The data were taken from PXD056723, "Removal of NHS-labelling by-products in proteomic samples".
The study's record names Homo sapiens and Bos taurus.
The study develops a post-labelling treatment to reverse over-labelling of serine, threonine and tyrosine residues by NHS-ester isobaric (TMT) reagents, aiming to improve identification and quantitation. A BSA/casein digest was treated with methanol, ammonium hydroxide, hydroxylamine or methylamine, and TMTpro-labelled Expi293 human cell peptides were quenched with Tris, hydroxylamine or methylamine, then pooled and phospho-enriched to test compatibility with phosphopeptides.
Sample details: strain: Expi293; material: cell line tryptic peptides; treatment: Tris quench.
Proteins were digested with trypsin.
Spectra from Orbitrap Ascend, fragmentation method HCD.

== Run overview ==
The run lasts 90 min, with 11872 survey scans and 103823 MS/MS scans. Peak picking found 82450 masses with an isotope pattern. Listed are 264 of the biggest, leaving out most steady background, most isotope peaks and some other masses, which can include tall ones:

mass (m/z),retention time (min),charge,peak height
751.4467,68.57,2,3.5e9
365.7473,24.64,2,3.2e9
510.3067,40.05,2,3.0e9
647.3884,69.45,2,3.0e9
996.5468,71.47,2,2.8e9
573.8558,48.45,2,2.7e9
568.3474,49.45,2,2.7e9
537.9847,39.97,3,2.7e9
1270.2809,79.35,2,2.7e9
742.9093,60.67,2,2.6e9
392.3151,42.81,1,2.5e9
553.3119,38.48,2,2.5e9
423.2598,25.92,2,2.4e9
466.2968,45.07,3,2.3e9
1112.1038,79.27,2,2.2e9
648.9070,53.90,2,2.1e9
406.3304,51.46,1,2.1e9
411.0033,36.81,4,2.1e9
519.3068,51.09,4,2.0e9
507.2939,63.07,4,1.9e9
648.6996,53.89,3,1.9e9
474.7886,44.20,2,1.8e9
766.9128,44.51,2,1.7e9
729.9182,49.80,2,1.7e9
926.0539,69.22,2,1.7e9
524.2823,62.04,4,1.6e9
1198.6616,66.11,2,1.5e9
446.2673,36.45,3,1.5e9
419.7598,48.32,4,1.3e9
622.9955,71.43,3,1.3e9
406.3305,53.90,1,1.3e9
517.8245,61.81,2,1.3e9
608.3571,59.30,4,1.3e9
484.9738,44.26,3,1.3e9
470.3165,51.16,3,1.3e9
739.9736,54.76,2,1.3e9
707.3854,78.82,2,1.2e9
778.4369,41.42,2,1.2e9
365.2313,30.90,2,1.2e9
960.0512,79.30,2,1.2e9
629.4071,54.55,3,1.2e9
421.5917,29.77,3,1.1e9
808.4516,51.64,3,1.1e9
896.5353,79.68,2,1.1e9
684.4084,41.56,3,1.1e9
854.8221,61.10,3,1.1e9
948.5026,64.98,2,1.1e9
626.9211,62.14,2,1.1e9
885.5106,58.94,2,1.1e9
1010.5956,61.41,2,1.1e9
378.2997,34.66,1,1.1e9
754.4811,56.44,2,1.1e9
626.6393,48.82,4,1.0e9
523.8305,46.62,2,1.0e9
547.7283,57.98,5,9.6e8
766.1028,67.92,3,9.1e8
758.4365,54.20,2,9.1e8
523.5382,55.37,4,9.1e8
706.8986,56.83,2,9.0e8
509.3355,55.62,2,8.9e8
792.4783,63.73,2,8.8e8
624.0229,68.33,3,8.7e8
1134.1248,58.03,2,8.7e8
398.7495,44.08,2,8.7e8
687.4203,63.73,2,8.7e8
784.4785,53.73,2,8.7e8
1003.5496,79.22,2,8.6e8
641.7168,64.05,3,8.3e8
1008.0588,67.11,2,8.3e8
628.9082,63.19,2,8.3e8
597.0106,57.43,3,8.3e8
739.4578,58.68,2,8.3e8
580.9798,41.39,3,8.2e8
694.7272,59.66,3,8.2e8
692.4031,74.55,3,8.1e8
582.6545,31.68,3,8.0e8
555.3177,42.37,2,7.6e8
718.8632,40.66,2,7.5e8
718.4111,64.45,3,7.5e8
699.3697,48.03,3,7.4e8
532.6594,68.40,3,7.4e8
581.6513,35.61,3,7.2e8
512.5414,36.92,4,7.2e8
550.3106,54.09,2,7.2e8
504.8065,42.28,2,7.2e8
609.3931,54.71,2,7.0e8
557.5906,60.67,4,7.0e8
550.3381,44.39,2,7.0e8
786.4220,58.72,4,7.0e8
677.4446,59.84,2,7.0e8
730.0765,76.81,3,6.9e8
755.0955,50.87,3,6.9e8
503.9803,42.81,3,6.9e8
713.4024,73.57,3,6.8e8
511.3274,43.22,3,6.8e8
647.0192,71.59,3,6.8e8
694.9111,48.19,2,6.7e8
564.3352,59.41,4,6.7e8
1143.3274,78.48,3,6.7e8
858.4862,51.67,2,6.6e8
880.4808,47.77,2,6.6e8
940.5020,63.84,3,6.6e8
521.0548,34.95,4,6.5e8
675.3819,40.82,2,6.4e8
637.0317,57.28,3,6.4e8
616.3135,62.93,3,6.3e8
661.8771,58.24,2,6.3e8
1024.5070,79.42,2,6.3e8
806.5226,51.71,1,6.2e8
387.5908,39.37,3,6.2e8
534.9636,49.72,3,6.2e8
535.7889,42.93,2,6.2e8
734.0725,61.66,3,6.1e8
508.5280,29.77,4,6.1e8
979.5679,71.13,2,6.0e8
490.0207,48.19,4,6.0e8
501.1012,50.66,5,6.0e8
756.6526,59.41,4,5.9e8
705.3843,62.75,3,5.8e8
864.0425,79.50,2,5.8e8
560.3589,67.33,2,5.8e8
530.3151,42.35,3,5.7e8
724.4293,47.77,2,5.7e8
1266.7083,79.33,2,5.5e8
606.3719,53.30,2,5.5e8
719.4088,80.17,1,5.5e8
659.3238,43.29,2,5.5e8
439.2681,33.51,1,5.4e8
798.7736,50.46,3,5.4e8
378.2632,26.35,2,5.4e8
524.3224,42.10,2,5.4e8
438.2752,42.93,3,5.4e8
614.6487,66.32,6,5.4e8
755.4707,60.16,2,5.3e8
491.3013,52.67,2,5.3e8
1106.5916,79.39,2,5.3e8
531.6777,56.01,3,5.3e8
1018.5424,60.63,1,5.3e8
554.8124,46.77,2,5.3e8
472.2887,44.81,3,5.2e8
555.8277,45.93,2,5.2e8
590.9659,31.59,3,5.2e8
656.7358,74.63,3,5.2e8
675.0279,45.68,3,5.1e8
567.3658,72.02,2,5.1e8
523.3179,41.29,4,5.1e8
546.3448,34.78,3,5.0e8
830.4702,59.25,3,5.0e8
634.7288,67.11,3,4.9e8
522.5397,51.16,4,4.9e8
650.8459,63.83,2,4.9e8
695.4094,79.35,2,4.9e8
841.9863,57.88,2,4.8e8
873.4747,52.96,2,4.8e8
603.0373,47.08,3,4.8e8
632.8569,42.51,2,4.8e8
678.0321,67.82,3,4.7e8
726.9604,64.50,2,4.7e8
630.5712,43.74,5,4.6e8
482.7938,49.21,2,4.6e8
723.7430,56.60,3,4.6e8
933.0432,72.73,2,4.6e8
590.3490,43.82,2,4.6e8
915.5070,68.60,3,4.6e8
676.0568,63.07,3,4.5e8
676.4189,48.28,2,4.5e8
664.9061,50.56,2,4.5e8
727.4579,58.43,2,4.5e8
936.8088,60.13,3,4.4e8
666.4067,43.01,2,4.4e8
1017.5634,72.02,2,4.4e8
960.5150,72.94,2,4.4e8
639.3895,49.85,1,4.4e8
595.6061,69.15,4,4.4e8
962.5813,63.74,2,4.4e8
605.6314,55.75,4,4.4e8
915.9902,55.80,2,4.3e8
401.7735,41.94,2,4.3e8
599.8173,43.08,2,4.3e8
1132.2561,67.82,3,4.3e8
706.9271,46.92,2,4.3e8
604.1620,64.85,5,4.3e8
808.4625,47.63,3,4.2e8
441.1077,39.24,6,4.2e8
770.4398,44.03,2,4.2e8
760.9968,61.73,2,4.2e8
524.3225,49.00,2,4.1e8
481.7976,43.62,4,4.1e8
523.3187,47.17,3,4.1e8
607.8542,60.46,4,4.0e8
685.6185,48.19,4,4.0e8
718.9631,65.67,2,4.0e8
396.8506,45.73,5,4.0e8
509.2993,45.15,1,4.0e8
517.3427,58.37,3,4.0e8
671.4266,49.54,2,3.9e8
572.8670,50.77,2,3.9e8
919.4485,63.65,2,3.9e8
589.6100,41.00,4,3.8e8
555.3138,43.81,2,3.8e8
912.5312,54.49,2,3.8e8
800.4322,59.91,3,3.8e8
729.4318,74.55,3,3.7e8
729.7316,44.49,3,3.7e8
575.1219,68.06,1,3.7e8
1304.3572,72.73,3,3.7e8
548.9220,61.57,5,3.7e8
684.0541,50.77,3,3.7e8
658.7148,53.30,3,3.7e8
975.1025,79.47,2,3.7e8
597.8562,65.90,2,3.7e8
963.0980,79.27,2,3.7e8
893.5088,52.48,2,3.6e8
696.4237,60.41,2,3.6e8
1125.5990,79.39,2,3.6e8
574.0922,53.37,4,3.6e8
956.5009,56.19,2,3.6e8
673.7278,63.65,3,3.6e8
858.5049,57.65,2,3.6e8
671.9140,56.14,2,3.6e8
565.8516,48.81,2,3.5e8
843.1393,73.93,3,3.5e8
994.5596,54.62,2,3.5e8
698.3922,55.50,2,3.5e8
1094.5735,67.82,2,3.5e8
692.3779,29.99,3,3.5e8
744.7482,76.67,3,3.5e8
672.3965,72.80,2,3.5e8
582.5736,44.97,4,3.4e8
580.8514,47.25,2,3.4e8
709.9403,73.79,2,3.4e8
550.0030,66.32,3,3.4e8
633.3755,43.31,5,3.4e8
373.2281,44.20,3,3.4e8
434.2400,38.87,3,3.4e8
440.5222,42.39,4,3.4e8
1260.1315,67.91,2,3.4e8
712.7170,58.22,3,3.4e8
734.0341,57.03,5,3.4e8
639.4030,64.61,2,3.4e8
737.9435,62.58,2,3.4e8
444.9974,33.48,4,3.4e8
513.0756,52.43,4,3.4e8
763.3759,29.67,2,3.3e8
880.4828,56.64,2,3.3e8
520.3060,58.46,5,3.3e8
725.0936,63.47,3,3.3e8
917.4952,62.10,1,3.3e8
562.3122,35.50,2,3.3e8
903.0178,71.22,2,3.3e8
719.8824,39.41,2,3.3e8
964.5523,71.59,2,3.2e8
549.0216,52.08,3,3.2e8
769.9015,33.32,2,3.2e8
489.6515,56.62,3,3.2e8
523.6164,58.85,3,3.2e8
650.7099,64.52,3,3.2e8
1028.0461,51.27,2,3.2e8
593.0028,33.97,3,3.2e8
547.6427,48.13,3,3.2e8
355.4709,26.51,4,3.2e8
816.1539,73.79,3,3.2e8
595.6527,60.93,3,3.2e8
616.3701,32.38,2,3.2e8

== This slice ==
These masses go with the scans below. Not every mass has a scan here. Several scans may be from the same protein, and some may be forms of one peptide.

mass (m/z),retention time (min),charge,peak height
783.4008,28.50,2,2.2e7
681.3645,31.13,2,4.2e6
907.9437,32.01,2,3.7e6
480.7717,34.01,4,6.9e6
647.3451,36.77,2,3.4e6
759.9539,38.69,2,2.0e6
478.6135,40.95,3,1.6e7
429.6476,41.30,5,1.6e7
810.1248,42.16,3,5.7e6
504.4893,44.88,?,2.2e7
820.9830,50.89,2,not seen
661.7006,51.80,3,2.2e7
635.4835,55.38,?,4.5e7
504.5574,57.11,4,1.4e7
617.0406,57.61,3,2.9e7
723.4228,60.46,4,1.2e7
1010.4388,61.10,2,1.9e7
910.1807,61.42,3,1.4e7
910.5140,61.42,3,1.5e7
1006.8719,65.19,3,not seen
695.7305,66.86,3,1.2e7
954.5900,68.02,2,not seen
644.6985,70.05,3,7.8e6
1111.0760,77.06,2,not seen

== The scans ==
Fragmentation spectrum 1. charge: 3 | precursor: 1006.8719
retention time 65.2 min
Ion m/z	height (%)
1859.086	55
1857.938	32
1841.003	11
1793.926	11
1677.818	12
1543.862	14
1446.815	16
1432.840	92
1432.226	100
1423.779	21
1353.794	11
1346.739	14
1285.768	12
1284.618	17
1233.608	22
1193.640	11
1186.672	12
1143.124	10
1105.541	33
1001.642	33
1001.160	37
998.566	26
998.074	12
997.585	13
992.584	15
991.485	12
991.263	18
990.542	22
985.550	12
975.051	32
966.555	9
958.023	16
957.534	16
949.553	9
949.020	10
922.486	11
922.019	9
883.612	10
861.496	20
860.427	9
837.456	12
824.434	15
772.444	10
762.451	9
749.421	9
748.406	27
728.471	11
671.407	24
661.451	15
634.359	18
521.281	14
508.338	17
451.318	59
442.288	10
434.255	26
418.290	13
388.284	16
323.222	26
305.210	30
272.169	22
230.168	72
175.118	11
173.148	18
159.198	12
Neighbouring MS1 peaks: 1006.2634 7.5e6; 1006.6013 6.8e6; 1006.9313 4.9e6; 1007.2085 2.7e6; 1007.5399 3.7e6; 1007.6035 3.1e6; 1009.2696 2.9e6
Assignment: (tmtpro)-ESLNLEDQIESDESELK(tmtpro)K(tmtpro)
ID confidence: 99%
Could also be: -
Protein: Kinetochore protein Nuf2 (NUF2, Q9BZD4)
Matched peaks:
ion	m/z
y1	451.32
y2	883.61
y6++	671.41
y8	1543.86
y8++	772.44
y11++	957.53
b1	434.26
b2	521.28
b3	634.36
b4	748.41
b5	861.50
b6	990.54
b8	1233.61
b9	1346.74
b12	1677.82
y11-NH3++	949.02

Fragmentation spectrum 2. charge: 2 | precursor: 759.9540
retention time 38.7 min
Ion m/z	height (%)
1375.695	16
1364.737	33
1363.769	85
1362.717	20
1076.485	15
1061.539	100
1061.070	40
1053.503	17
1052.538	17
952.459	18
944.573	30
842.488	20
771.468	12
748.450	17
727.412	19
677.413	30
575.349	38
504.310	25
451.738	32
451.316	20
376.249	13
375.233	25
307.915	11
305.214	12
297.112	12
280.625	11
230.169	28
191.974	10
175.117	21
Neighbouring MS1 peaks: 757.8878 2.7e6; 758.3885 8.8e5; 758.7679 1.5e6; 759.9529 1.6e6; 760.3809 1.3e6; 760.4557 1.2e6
Assignment: (tmtpro)-AGAAPVAPEK(tmtpro)
ID confidence: 99%
Could also be: -
Protein: Rho guanine nucleotide exchange factor 2 (ARHGEF2, Q92974)
Matched peaks:
ion	m/z
y1	451.32
y3	677.41
y4	748.45
y6	944.57
b1	376.25
b3	504.31
b4	575.35
b6	771.47
whole tag	305.21

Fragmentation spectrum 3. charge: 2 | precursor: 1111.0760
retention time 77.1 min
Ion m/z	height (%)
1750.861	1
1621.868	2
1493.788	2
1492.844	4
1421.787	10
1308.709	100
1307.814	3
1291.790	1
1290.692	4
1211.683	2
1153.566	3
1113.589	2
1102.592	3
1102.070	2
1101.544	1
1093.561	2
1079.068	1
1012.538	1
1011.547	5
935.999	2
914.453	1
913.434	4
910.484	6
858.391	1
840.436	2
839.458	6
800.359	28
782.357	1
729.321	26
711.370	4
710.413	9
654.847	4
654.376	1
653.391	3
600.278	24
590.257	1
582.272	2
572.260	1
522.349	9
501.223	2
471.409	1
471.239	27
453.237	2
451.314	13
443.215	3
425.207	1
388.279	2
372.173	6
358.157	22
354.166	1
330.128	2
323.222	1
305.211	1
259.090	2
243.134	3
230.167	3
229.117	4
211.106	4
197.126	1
Assignment: (ac)-SVELEEALPVTTAEGMAK(tmtpro)
ID confidence: 99%
Could also be: -
Protein: Histone H1.10 (H1-10, Q92522)
Matched peaks:
ion	m/z
y1	451.31
y2	522.35
y3	653.39
y4	710.41
y5	839.46
y6	910.48
y7	1011.55
y10	1308.71
y10++	654.85
y11	1421.79
y12	1492.84
y13	1621.87
b2	229.12
b3	358.16
b4	471.24
b5	600.28
b6	729.32
b7	800.36
b8	913.43
y10-H2O	1290.69
b2-H2O	211.11
b4-H2O	453.24
b5-H2O	582.27
b7-H2O	782.36
p-H2O++	1102.07
internal-PV	197.13
internal-EL	243.13
internal-EE	259.09
internal-EEA	330.13
internal-ELE	372.17
whole tag	305.21

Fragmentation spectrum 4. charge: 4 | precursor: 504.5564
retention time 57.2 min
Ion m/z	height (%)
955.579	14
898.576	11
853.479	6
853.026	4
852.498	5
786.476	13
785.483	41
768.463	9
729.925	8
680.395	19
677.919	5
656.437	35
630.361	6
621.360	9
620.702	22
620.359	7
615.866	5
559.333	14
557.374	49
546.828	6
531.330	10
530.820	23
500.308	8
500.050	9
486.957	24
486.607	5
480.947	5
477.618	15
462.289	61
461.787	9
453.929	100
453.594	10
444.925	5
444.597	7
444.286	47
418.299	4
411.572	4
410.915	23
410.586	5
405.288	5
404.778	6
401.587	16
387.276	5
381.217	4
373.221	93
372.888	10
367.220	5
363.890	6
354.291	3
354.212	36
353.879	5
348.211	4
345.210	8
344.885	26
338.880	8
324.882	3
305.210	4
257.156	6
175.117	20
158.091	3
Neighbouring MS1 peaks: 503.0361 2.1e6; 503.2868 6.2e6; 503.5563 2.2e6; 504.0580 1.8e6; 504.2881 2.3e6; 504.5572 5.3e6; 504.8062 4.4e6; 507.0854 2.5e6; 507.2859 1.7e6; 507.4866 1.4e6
Assignment: (tmtpro)-AK(tmtpro)DHGLEVLGLVR
ID confidence: 99%
Could also be: -
Protein: U8 snoRNA-decapping enzyme (NUDT16, Q96DE0)
Matched peaks:
ion	m/z
y1	175.12
y3	387.28
y4	444.29
y5	557.37
y6	656.44
y7	785.48
y8	898.58
y9	955.58
y10++	546.83
b2++	404.78
b3++	462.29
b4++	530.82
b4+++	354.21
b5++	559.33
b5+++	373.22
b6++	615.87
b6+++	410.92
b7++	680.40
b7+++	453.93
b8++	729.93
b8+++	486.96
b9++	786.48
y1-NH3	158.09
y2-NH3	257.16
y7-NH3	768.46
p-H2O++++	500.05
p-NH3++++	500.31
whole tag	305.21

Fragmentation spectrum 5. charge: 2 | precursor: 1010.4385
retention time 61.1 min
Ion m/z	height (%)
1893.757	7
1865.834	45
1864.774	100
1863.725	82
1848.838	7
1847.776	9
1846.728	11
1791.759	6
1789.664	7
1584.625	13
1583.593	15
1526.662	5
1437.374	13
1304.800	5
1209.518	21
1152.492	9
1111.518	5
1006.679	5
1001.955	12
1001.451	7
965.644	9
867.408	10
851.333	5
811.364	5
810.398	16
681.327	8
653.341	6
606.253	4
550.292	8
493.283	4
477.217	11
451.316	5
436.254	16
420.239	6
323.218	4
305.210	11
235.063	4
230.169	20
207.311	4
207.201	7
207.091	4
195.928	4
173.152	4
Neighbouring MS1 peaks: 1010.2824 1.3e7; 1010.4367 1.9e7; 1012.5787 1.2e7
Assignment: unassigned

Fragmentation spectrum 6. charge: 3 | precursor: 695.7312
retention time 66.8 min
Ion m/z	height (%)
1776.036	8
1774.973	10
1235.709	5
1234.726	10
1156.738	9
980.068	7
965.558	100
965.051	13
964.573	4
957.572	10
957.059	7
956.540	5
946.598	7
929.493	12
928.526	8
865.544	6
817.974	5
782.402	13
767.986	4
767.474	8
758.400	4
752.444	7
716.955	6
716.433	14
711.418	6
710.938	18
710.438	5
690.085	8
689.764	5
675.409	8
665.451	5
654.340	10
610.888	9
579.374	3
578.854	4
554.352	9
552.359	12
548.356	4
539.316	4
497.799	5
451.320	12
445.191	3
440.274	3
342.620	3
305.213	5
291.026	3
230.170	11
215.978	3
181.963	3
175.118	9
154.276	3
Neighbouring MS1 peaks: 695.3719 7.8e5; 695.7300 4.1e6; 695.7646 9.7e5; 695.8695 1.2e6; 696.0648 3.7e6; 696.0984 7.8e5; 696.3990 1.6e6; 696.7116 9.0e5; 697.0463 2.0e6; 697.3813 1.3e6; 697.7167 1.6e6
Assignment: (tmtpro)-FSDQFPLPLK(tmtpro)ER
ID confidence: 90%
Could also be: -
Protein: Transportin-1 (TNPO1, Q92973)
Matched peaks:
ion	m/z
y1	175.12
y5	946.60
y7	1156.74
y9++	716.43
b2	539.32
b3	654.34
b4	782.40
whole tag	305.21

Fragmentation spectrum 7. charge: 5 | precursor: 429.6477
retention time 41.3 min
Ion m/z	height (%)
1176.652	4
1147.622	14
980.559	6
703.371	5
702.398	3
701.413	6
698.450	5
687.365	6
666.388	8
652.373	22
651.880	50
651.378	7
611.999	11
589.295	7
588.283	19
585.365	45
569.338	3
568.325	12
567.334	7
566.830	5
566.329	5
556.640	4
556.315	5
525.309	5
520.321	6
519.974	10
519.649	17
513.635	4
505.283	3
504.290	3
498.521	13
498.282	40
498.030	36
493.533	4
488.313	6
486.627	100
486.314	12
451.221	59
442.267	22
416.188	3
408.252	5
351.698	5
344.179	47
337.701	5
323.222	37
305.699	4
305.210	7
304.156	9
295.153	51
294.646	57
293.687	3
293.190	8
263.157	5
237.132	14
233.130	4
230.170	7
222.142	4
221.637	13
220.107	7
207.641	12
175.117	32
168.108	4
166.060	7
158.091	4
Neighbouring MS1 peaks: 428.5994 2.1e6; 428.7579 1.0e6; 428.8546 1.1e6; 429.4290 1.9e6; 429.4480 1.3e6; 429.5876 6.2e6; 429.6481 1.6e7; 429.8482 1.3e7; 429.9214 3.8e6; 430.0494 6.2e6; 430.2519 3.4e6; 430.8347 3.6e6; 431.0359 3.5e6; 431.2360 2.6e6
Assignment: no reliable match

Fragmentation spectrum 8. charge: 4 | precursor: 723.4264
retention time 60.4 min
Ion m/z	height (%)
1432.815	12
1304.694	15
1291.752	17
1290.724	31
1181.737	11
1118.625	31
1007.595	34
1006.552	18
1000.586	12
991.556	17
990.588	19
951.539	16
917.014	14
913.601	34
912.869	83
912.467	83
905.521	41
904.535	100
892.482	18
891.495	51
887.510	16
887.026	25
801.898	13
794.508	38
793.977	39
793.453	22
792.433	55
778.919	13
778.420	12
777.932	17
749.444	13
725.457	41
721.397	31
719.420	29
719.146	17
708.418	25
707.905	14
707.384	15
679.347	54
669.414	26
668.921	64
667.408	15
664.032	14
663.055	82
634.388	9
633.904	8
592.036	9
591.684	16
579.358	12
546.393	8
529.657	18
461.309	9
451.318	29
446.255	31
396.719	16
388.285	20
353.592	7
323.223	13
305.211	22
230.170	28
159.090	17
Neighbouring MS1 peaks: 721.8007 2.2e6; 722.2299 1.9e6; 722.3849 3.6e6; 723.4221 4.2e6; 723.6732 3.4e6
Assignment: (tmtpro)-STGELVVQWHLK(tmtpro)PVEQK(tmtpro)
ID confidence: 99%
Could also be: -
Protein: Large ribosomal subunit protein uL30m (MRPL30, Q8TCC3)
Matched peaks:
ion	m/z
y1	451.32
y3	708.42
y5	904.54
y6++	668.92
y7++	725.46
y8++	793.98
y8+++	529.66
y9++	887.03
y9+++	591.68
y10+++	634.39
y11++	1000.59
y11+++	667.41
b4	679.35
b5	792.43
b6	891.50
b7	990.59
b8	1118.63
b9	1304.69
b10++	721.40
b11++	777.93
b12+++	663.06
y5-NH3	887.51
imm(W)	159.09
whole tag	305.21

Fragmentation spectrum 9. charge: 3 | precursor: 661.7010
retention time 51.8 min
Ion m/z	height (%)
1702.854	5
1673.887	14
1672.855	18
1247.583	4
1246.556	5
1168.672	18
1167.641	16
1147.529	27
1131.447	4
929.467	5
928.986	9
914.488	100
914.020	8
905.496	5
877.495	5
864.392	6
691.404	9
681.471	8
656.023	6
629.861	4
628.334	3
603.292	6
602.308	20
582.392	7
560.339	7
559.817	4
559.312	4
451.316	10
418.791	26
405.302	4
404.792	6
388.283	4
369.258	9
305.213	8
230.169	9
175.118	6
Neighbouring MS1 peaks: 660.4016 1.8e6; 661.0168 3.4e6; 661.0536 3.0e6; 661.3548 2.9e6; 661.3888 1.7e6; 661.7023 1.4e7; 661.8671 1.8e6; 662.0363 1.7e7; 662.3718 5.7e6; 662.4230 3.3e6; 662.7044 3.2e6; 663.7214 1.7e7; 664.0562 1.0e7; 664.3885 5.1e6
Assignment: (tmtpro)-K(tmtpro)VPWFDQQNGR
ID confidence: 99%
Could also be: -
Protein: Histone H1.10 (H1-10, Q92522)
Matched peaks:
ion	m/z
y1	175.12
y5	602.31
y7	864.39
y9	1147.53
b1++	369.26
b2++	418.79
b6++	691.40
p-NH3+++	656.02
whole tag	305.21

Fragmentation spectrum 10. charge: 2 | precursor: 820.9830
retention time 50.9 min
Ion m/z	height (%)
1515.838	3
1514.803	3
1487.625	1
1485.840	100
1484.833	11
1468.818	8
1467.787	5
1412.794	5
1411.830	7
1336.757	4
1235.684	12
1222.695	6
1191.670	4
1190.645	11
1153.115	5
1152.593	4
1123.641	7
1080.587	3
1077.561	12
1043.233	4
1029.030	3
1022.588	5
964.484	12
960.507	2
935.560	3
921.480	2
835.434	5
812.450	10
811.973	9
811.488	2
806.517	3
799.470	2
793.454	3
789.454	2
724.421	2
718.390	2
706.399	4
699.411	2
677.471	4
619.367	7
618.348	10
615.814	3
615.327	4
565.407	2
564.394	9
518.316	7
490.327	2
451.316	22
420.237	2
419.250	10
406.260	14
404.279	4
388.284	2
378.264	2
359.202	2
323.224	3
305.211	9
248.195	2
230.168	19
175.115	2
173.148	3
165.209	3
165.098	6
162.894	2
Assignment: (tmtpro)-NVTSEEILK(tmtpro)
ID confidence: 99%
Could also be: -
Protein: DNA-directed RNA polymerase I subunit RPA49 (POLR1E, Q9GZS1)
Matched peaks:
ion	m/z
y1	451.32
y2	564.39
y3	677.47
y4	806.52
y5	935.56
y6	1022.59
y7	1123.64
y8	1222.70
b1	419.25
b2	518.32
b3	619.37
b4	706.40
b5	835.43
b6	964.48
b7	1077.56
b8	1190.65
a2	490.33
p-H2O++	811.97
p-NH3++	812.45
whole tag	305.21

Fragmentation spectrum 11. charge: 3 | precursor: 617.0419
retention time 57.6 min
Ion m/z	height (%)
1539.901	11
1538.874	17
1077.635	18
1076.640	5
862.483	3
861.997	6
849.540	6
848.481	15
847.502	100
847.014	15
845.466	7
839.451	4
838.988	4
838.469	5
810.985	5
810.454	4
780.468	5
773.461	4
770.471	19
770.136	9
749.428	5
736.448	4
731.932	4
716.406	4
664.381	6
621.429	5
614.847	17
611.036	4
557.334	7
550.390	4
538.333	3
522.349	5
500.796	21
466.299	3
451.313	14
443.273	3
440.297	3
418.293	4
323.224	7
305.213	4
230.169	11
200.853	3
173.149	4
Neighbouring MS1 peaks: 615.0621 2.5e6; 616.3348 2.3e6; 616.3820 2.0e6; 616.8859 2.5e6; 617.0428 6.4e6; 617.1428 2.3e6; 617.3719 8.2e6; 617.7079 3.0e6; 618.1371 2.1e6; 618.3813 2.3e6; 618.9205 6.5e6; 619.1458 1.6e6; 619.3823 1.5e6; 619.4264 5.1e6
Assignment: (tmtpro)-IQRATQEPVAK(tmtpro)
ID confidence: 35%
Could also be: -
Protein: Inactive tyrosine-protein kinase PEAK1 (PEAK1, Q9H792), if the peptide is right
Matched peaks:
ion	m/z
y1	451.31
y2	522.35
y3	621.43
y5	847.50
y7	1076.64
y10++	716.41
b1	418.29
b8++	614.85
b9++	664.38
p-H2O+++	611.04
whole tag	305.21

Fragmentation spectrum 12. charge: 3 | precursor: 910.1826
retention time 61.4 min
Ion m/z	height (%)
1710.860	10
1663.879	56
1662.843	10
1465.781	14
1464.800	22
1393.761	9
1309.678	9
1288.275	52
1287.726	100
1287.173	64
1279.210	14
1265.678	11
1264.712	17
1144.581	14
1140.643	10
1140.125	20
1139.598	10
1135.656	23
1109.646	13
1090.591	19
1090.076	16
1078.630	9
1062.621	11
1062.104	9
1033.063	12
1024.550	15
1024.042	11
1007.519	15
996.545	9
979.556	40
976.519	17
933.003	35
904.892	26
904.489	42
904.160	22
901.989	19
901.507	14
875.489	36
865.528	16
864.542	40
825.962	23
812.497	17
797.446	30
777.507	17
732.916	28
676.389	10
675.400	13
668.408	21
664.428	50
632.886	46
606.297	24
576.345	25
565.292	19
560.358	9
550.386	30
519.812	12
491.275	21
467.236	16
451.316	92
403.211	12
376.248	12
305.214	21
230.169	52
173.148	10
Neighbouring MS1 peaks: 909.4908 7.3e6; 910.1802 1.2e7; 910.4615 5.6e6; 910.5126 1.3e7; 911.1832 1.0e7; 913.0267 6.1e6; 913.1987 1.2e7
Assignment: (tmtpro)-ADDK(tmtpro)LIAEEGVDSLNVK(tmtpro)
ID confidence: 99%
Could also be: -
Protein: Mitochondrial proton/calcium exchanger protein (LETM1, O95202)
Matched peaks:
ion	m/z
y1	451.32
y2	550.39
y3	664.43
y4	777.51
y5	864.54
y6	979.56
y7	1078.63
y8	1135.66
y9	1264.71
y10	1393.76
y11	1464.80
b1	376.25
b2	491.28
b3	606.30
b4++	519.81
b5++	576.35
b6++	632.89
b7++	668.41
b8++	732.92
b9++	797.45
b10++	825.96
b11++	875.49
b12++	933.00
b13++	976.52
b14++	1033.06
b15++	1090.08
b16++	1139.60
b14-H2O++	1024.04
b14-NH3++	1024.55
whole tag	305.21

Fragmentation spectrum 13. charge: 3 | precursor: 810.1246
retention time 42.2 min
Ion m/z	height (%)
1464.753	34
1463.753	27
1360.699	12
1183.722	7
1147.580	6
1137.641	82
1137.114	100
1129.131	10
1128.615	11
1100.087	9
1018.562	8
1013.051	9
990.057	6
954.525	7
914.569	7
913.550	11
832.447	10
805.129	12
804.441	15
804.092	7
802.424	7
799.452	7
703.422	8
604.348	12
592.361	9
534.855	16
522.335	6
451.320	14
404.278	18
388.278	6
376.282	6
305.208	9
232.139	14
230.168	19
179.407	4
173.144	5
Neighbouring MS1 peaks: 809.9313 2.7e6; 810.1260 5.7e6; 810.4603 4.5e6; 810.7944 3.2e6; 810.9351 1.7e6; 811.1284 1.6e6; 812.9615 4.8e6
Assignment: (tmtpro)-VAEVEGEQVDNK(tmtpro)AK(tmtpro)
ID confidence: 90%
Could also be: -
Protein: Mitochondrial proton/calcium exchanger protein (LETM1, O95202)
Matched peaks:
ion	m/z
y1	451.32
y4++	534.86
y5	1183.72
y5++	592.36
y13++	1013.05
b1	404.28
b3	604.35
b4	703.42
b10	1360.70
a1	376.28
p-NH3+++	804.44

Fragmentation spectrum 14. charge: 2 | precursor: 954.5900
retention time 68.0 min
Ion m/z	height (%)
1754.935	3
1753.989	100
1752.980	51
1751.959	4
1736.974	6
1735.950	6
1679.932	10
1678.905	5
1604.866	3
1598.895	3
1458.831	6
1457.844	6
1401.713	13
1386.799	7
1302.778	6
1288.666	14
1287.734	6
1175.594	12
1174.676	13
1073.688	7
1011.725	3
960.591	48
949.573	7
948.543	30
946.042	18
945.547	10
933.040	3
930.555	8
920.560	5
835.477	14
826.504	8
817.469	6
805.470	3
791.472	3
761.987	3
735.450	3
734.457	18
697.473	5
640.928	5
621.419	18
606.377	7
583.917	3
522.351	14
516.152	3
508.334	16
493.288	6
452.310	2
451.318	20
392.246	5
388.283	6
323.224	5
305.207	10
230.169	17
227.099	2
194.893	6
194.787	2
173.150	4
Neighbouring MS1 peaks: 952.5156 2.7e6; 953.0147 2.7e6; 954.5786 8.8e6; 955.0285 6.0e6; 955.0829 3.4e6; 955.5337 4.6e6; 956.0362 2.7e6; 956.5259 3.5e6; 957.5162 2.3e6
Assignment: (tmtpro)-STLQTLPEIVAK(tmtpro)
ID confidence: 90%
Could also be: -
Protein: Mitochondrial proton/calcium exchanger protein (LETM1, O95202)
Matched peaks:
ion	m/z
y1	451.32
y2	522.35
y3	621.42
y6	960.59
y7	1073.69
y9	1302.78
b1	392.25
b2	493.29
b3	606.38
b5	835.48
b6	948.54
b8	1174.68
b9	1287.73
b10	1386.80
b11	1457.84
b5-H2O	817.47
b6-H2O	930.56
a6	920.56

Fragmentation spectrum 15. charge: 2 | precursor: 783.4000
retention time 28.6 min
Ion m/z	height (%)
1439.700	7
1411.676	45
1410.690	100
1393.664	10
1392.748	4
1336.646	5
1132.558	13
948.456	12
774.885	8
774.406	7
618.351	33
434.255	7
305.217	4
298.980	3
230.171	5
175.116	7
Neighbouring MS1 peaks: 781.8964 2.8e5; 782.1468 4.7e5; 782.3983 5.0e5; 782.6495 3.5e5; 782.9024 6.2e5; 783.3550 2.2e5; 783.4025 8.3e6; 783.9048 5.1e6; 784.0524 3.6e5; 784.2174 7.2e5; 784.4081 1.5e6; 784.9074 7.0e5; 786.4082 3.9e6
Assignment: (tmtpro)-ESQSPDTTIQR
ID confidence: 75%
Could also be: -
Protein: Transportin-1 (TNPO1, Q92973), if the peptide is right
Matched peaks:
ion	m/z
y1	175.12
y5	618.35
y10	1132.56
b1	434.26
b6	948.46
p-H2O++	774.41
p-NH3++	774.89

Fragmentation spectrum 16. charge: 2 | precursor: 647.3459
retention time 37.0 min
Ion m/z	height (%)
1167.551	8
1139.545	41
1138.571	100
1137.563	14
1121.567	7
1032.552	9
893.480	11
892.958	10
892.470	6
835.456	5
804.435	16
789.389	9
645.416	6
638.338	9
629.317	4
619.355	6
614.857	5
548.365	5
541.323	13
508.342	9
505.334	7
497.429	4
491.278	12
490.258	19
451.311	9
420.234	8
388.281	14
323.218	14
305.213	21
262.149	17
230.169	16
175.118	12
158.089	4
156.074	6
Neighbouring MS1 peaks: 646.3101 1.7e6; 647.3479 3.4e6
Assignment: (tmtpro)-SLPSDVESR
ID confidence: 95%
Could also be: -
Protein: DNA-directed RNA polymerase I subunit RPA49 (POLR1E, Q9GZS1)
Matched peaks:
ion	m/z
y1	175.12
y2	262.15
y4	490.26
y7	789.39
b2	505.33
b5	804.44
b7	1032.55
p-H2O++	638.34
whole tag	305.21

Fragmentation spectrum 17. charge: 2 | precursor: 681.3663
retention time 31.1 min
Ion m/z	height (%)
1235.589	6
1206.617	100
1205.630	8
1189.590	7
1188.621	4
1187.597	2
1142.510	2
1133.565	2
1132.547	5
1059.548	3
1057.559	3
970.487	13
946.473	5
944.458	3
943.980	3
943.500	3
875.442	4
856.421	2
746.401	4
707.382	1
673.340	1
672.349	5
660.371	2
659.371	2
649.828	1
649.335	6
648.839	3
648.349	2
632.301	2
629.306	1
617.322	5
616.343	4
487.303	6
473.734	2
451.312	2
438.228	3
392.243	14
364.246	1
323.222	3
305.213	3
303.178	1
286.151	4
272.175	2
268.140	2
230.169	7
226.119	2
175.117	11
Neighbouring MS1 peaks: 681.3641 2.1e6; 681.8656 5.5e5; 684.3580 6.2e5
Assignment: (tmtpro)-SPQEEALQR
ID confidence: 99%
Could also be: -
Protein: Rho guanine nucleotide exchange factor 2 (ARHGEF2, Q92974)
Matched peaks:
ion	m/z
y1	175.12
y2	303.18
y4	487.30
y5	616.34
y8	970.49
b1	392.24
b4	746.40
b5	875.44
b6	946.47
b7	1059.55
y2-NH3	286.15
y7-NH3	856.42
a1	364.25
whole tag	305.21

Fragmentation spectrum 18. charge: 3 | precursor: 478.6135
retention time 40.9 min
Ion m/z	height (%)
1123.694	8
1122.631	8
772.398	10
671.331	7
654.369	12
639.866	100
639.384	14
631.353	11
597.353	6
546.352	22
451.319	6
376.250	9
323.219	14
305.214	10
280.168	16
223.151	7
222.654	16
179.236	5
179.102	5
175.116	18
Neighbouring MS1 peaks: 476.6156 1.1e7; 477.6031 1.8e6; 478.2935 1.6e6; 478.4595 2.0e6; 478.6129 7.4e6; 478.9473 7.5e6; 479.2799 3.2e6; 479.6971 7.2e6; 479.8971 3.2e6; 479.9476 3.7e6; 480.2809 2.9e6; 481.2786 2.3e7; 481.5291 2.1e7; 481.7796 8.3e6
Assignment: (tmtpro)-ALGVTEDRLR
ID confidence: 99%
Could also be: -
Protein: Mitochondrial proton/calcium exchanger protein (LETM1, O95202)
Matched peaks:
ion	m/z
y1	175.12
y3++	222.65
y4++	280.17
b1	376.25
b3	546.35
y6-NH3	772.40
whole tag	305.21

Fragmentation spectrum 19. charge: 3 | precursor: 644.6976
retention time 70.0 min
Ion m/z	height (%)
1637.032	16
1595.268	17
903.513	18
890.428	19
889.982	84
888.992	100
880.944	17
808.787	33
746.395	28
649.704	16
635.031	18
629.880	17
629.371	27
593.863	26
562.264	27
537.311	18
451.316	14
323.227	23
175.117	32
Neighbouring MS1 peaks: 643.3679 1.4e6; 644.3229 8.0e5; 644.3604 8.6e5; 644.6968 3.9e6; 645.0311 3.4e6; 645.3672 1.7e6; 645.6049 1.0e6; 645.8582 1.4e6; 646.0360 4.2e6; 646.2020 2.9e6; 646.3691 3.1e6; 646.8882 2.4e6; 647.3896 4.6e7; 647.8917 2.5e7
Assignment: (tmtpro)-RLELGEALALGSGWR
ID confidence: 90%
Could also be: -
Protein: U8 snoRNA-decapping enzyme (NUDT16, Q96DE0)
Matched peaks:
ion	m/z
y1	175.12
y5	562.26
y7	746.40
b7++	537.31
b8++	593.86
b9++	629.37

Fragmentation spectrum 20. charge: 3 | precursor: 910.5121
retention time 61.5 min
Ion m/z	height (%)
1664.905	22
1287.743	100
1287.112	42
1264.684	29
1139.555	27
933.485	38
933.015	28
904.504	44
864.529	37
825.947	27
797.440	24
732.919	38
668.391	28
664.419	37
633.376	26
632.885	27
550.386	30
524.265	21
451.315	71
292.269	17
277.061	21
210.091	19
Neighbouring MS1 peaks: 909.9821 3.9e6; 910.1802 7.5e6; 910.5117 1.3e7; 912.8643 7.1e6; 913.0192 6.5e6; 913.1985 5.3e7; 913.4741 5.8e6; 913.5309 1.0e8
Assignment: (tmtpro)-ADDK(tmtpro)LIAEEGVDSLNVK(tmtpro) isolated at M+1
ID confidence: 90%
Could also be: -
Protein: Mitochondrial proton/calcium exchanger protein (LETM1, O95202)
Matched peaks:
ion	m/z
y1	451.32
y2	550.39
y3	664.42
y5	864.53
y9	1264.68
b6++	632.89
b7++	668.39
b8++	732.92
b9++	797.44
b10++	825.95
b12++	933.02
p-NH3+++	904.50

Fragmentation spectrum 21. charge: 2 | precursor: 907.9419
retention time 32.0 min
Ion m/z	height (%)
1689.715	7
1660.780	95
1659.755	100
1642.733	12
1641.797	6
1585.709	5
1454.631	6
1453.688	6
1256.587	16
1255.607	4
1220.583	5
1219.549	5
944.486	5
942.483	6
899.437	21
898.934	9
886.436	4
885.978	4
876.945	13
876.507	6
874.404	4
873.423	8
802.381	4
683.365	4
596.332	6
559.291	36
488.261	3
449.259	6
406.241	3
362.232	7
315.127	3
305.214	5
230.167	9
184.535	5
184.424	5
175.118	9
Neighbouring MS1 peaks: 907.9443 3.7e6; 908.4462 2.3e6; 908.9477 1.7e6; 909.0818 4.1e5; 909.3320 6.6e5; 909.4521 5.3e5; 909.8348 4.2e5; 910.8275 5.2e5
Assignment: (tmtpro)-GSFSSTAAQDAQGQR
ID confidence: 99%
Could also be: -
Protein: Integral membrane protein GPR180 (GPR180, Q86V85)
Matched peaks:
ion	m/z
y1	175.12
y4	488.26
y5	559.29
y7	802.38
y8	873.42
y12	1219.55
y14	1453.69
b1	362.23
b2	449.26
b3	596.33
b4	683.37
b7	942.48
b10	1256.59
p-H2O++	898.93
p-NH3++	899.44
internal-AQD	315.13
whole tag	305.21

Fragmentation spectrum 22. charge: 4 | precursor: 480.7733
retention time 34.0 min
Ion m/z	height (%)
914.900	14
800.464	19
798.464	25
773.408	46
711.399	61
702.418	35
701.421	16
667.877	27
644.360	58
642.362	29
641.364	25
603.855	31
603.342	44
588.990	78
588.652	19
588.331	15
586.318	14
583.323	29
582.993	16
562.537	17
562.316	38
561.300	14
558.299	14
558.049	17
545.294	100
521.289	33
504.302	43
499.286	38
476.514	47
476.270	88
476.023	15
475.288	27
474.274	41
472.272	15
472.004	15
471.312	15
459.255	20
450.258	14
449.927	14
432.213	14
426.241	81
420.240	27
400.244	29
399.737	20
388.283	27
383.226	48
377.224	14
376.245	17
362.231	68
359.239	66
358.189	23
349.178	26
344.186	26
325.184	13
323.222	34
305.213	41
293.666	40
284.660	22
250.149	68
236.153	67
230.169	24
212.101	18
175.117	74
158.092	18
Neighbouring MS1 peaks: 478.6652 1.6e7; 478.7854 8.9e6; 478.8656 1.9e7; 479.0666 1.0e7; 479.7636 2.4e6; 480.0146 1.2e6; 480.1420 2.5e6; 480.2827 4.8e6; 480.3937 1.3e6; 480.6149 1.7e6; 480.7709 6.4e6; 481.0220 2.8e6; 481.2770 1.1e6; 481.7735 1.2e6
Assignment: (tmtpro)-GHSEK(tmtpro)EVADAIR
ID confidence: 99%
Could also be: -
Protein: 45 kDa calcium-binding protein (SDF4, Q9BRK5)
Matched peaks:
ion	m/z
y1	175.12
y3	359.24
y4	474.27
y5	545.29
y6	644.36
y7	773.41
y9++	667.88
y10++	711.40
b1	362.23
b2	499.29
b2++	250.15
b3	586.32
b3++	293.67
b4++	358.19
b5+++	383.23
b6+++	426.24
b7+++	459.26
b9+++	521.29
y1-NH3	158.09
b3-H2O++	284.66
b4-H2O++	349.18
p-H2O++++	476.27
p-NH3++++	476.51
whole tag	305.21

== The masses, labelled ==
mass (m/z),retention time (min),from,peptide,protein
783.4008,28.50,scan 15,(tmtpro)-ESQSPDTTIQR (uncertain),"TNPO1, if the peptide is right"
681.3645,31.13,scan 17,(tmtpro)-SPQEEALQR,ARHGEF2
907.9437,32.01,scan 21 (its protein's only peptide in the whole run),(tmtpro)-GSFSSTAAQDAQGQR,GPR180 (rests on one peptide)
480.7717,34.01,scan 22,(tmtpro)-GHSEK(tmtpro)EVADAIR,SDF4
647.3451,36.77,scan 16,(tmtpro)-SLPSDVESR,POLR1E
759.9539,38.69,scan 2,(tmtpro)-AGAAPVAPEK(tmtpro),ARHGEF2
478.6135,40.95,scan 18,(tmtpro)-ALGVTEDRLR,LETM1
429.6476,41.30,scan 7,not assigned,-
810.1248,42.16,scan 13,(tmtpro)-VAEVEGEQVDNK(tmtpro)AK(tmtpro),LETM1
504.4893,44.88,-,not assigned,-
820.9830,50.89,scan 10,(tmtpro)-NVTSEEILK(tmtpro),POLR1E
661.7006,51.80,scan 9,(tmtpro)-K(tmtpro)VPWFDQQNGR,H1-10
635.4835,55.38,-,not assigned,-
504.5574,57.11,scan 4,(tmtpro)-AK(tmtpro)DHGLEVLGLVR,NUDT16
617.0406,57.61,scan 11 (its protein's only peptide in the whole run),(tmtpro)-IQRATQEPVAK(tmtpro) (only a guess),"PEAK1, if the peptide is right (rests on one peptide)"
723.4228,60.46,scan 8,(tmtpro)-STGELVVQWHLK(tmtpro)PVEQK(tmtpro),MRPL30
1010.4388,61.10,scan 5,not assigned,-
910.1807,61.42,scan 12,(tmtpro)-ADDK(tmtpro)LIAEEGVDSLNVK(tmtpro),LETM1
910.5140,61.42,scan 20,(tmtpro)-ADDK(tmtpro)LIAEEGVDSLNVK(tmtpro) isolated at M+1,LETM1
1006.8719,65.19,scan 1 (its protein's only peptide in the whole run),(tmtpro)-ESLNLEDQIESDESELK(tmtpro)K(tmtpro),NUF2 (rests on one peptide)
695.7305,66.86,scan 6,(tmtpro)-FSDQFPLPLK(tmtpro)ER,TNPO1
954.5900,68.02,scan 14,(tmtpro)-STLQTLPEIVAK(tmtpro),LETM1
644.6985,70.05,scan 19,(tmtpro)-RLELGEALALGSGWR,NUDT16
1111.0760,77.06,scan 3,(ac)-SVELEEALPVTTAEGMAK(tmtpro),H1-10

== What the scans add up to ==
- Scans 2 and 17: 2 peptides of Rho guanine nucleotide exchange factor 2 (ARHGEF2, Q92974). These scans cover residues 733-741 and 790-799 of its 986 residues.
- Scans 3 and 9: 2 peptides of Histone H1.10 (H1-10, Q92522). These scans cover residues 2-19 and 76-86 of its 213 residues.
- Scans 4 and 19: 2 peptides of U8 snoRNA-decapping enzyme (NUDT16, Q96DE0). These scans cover residues 6-20 and 130-142 of its 195 residues.
- Scans 10 and 16: 2 peptides of DNA-directed RNA polymerase I subunit RPA49 (POLR1E, Q9GZS1). These scans cover residues 237-245 and 262-270 of its 419 residues.
- Scans 12, 13, 14, 18 and 20: 4 peptides of Mitochondrial proton/calcium exchanger protein (LETM1, O95202). These scans cover residues 357-373, 386-395, 435-446 and 452-465 of its 739 residues.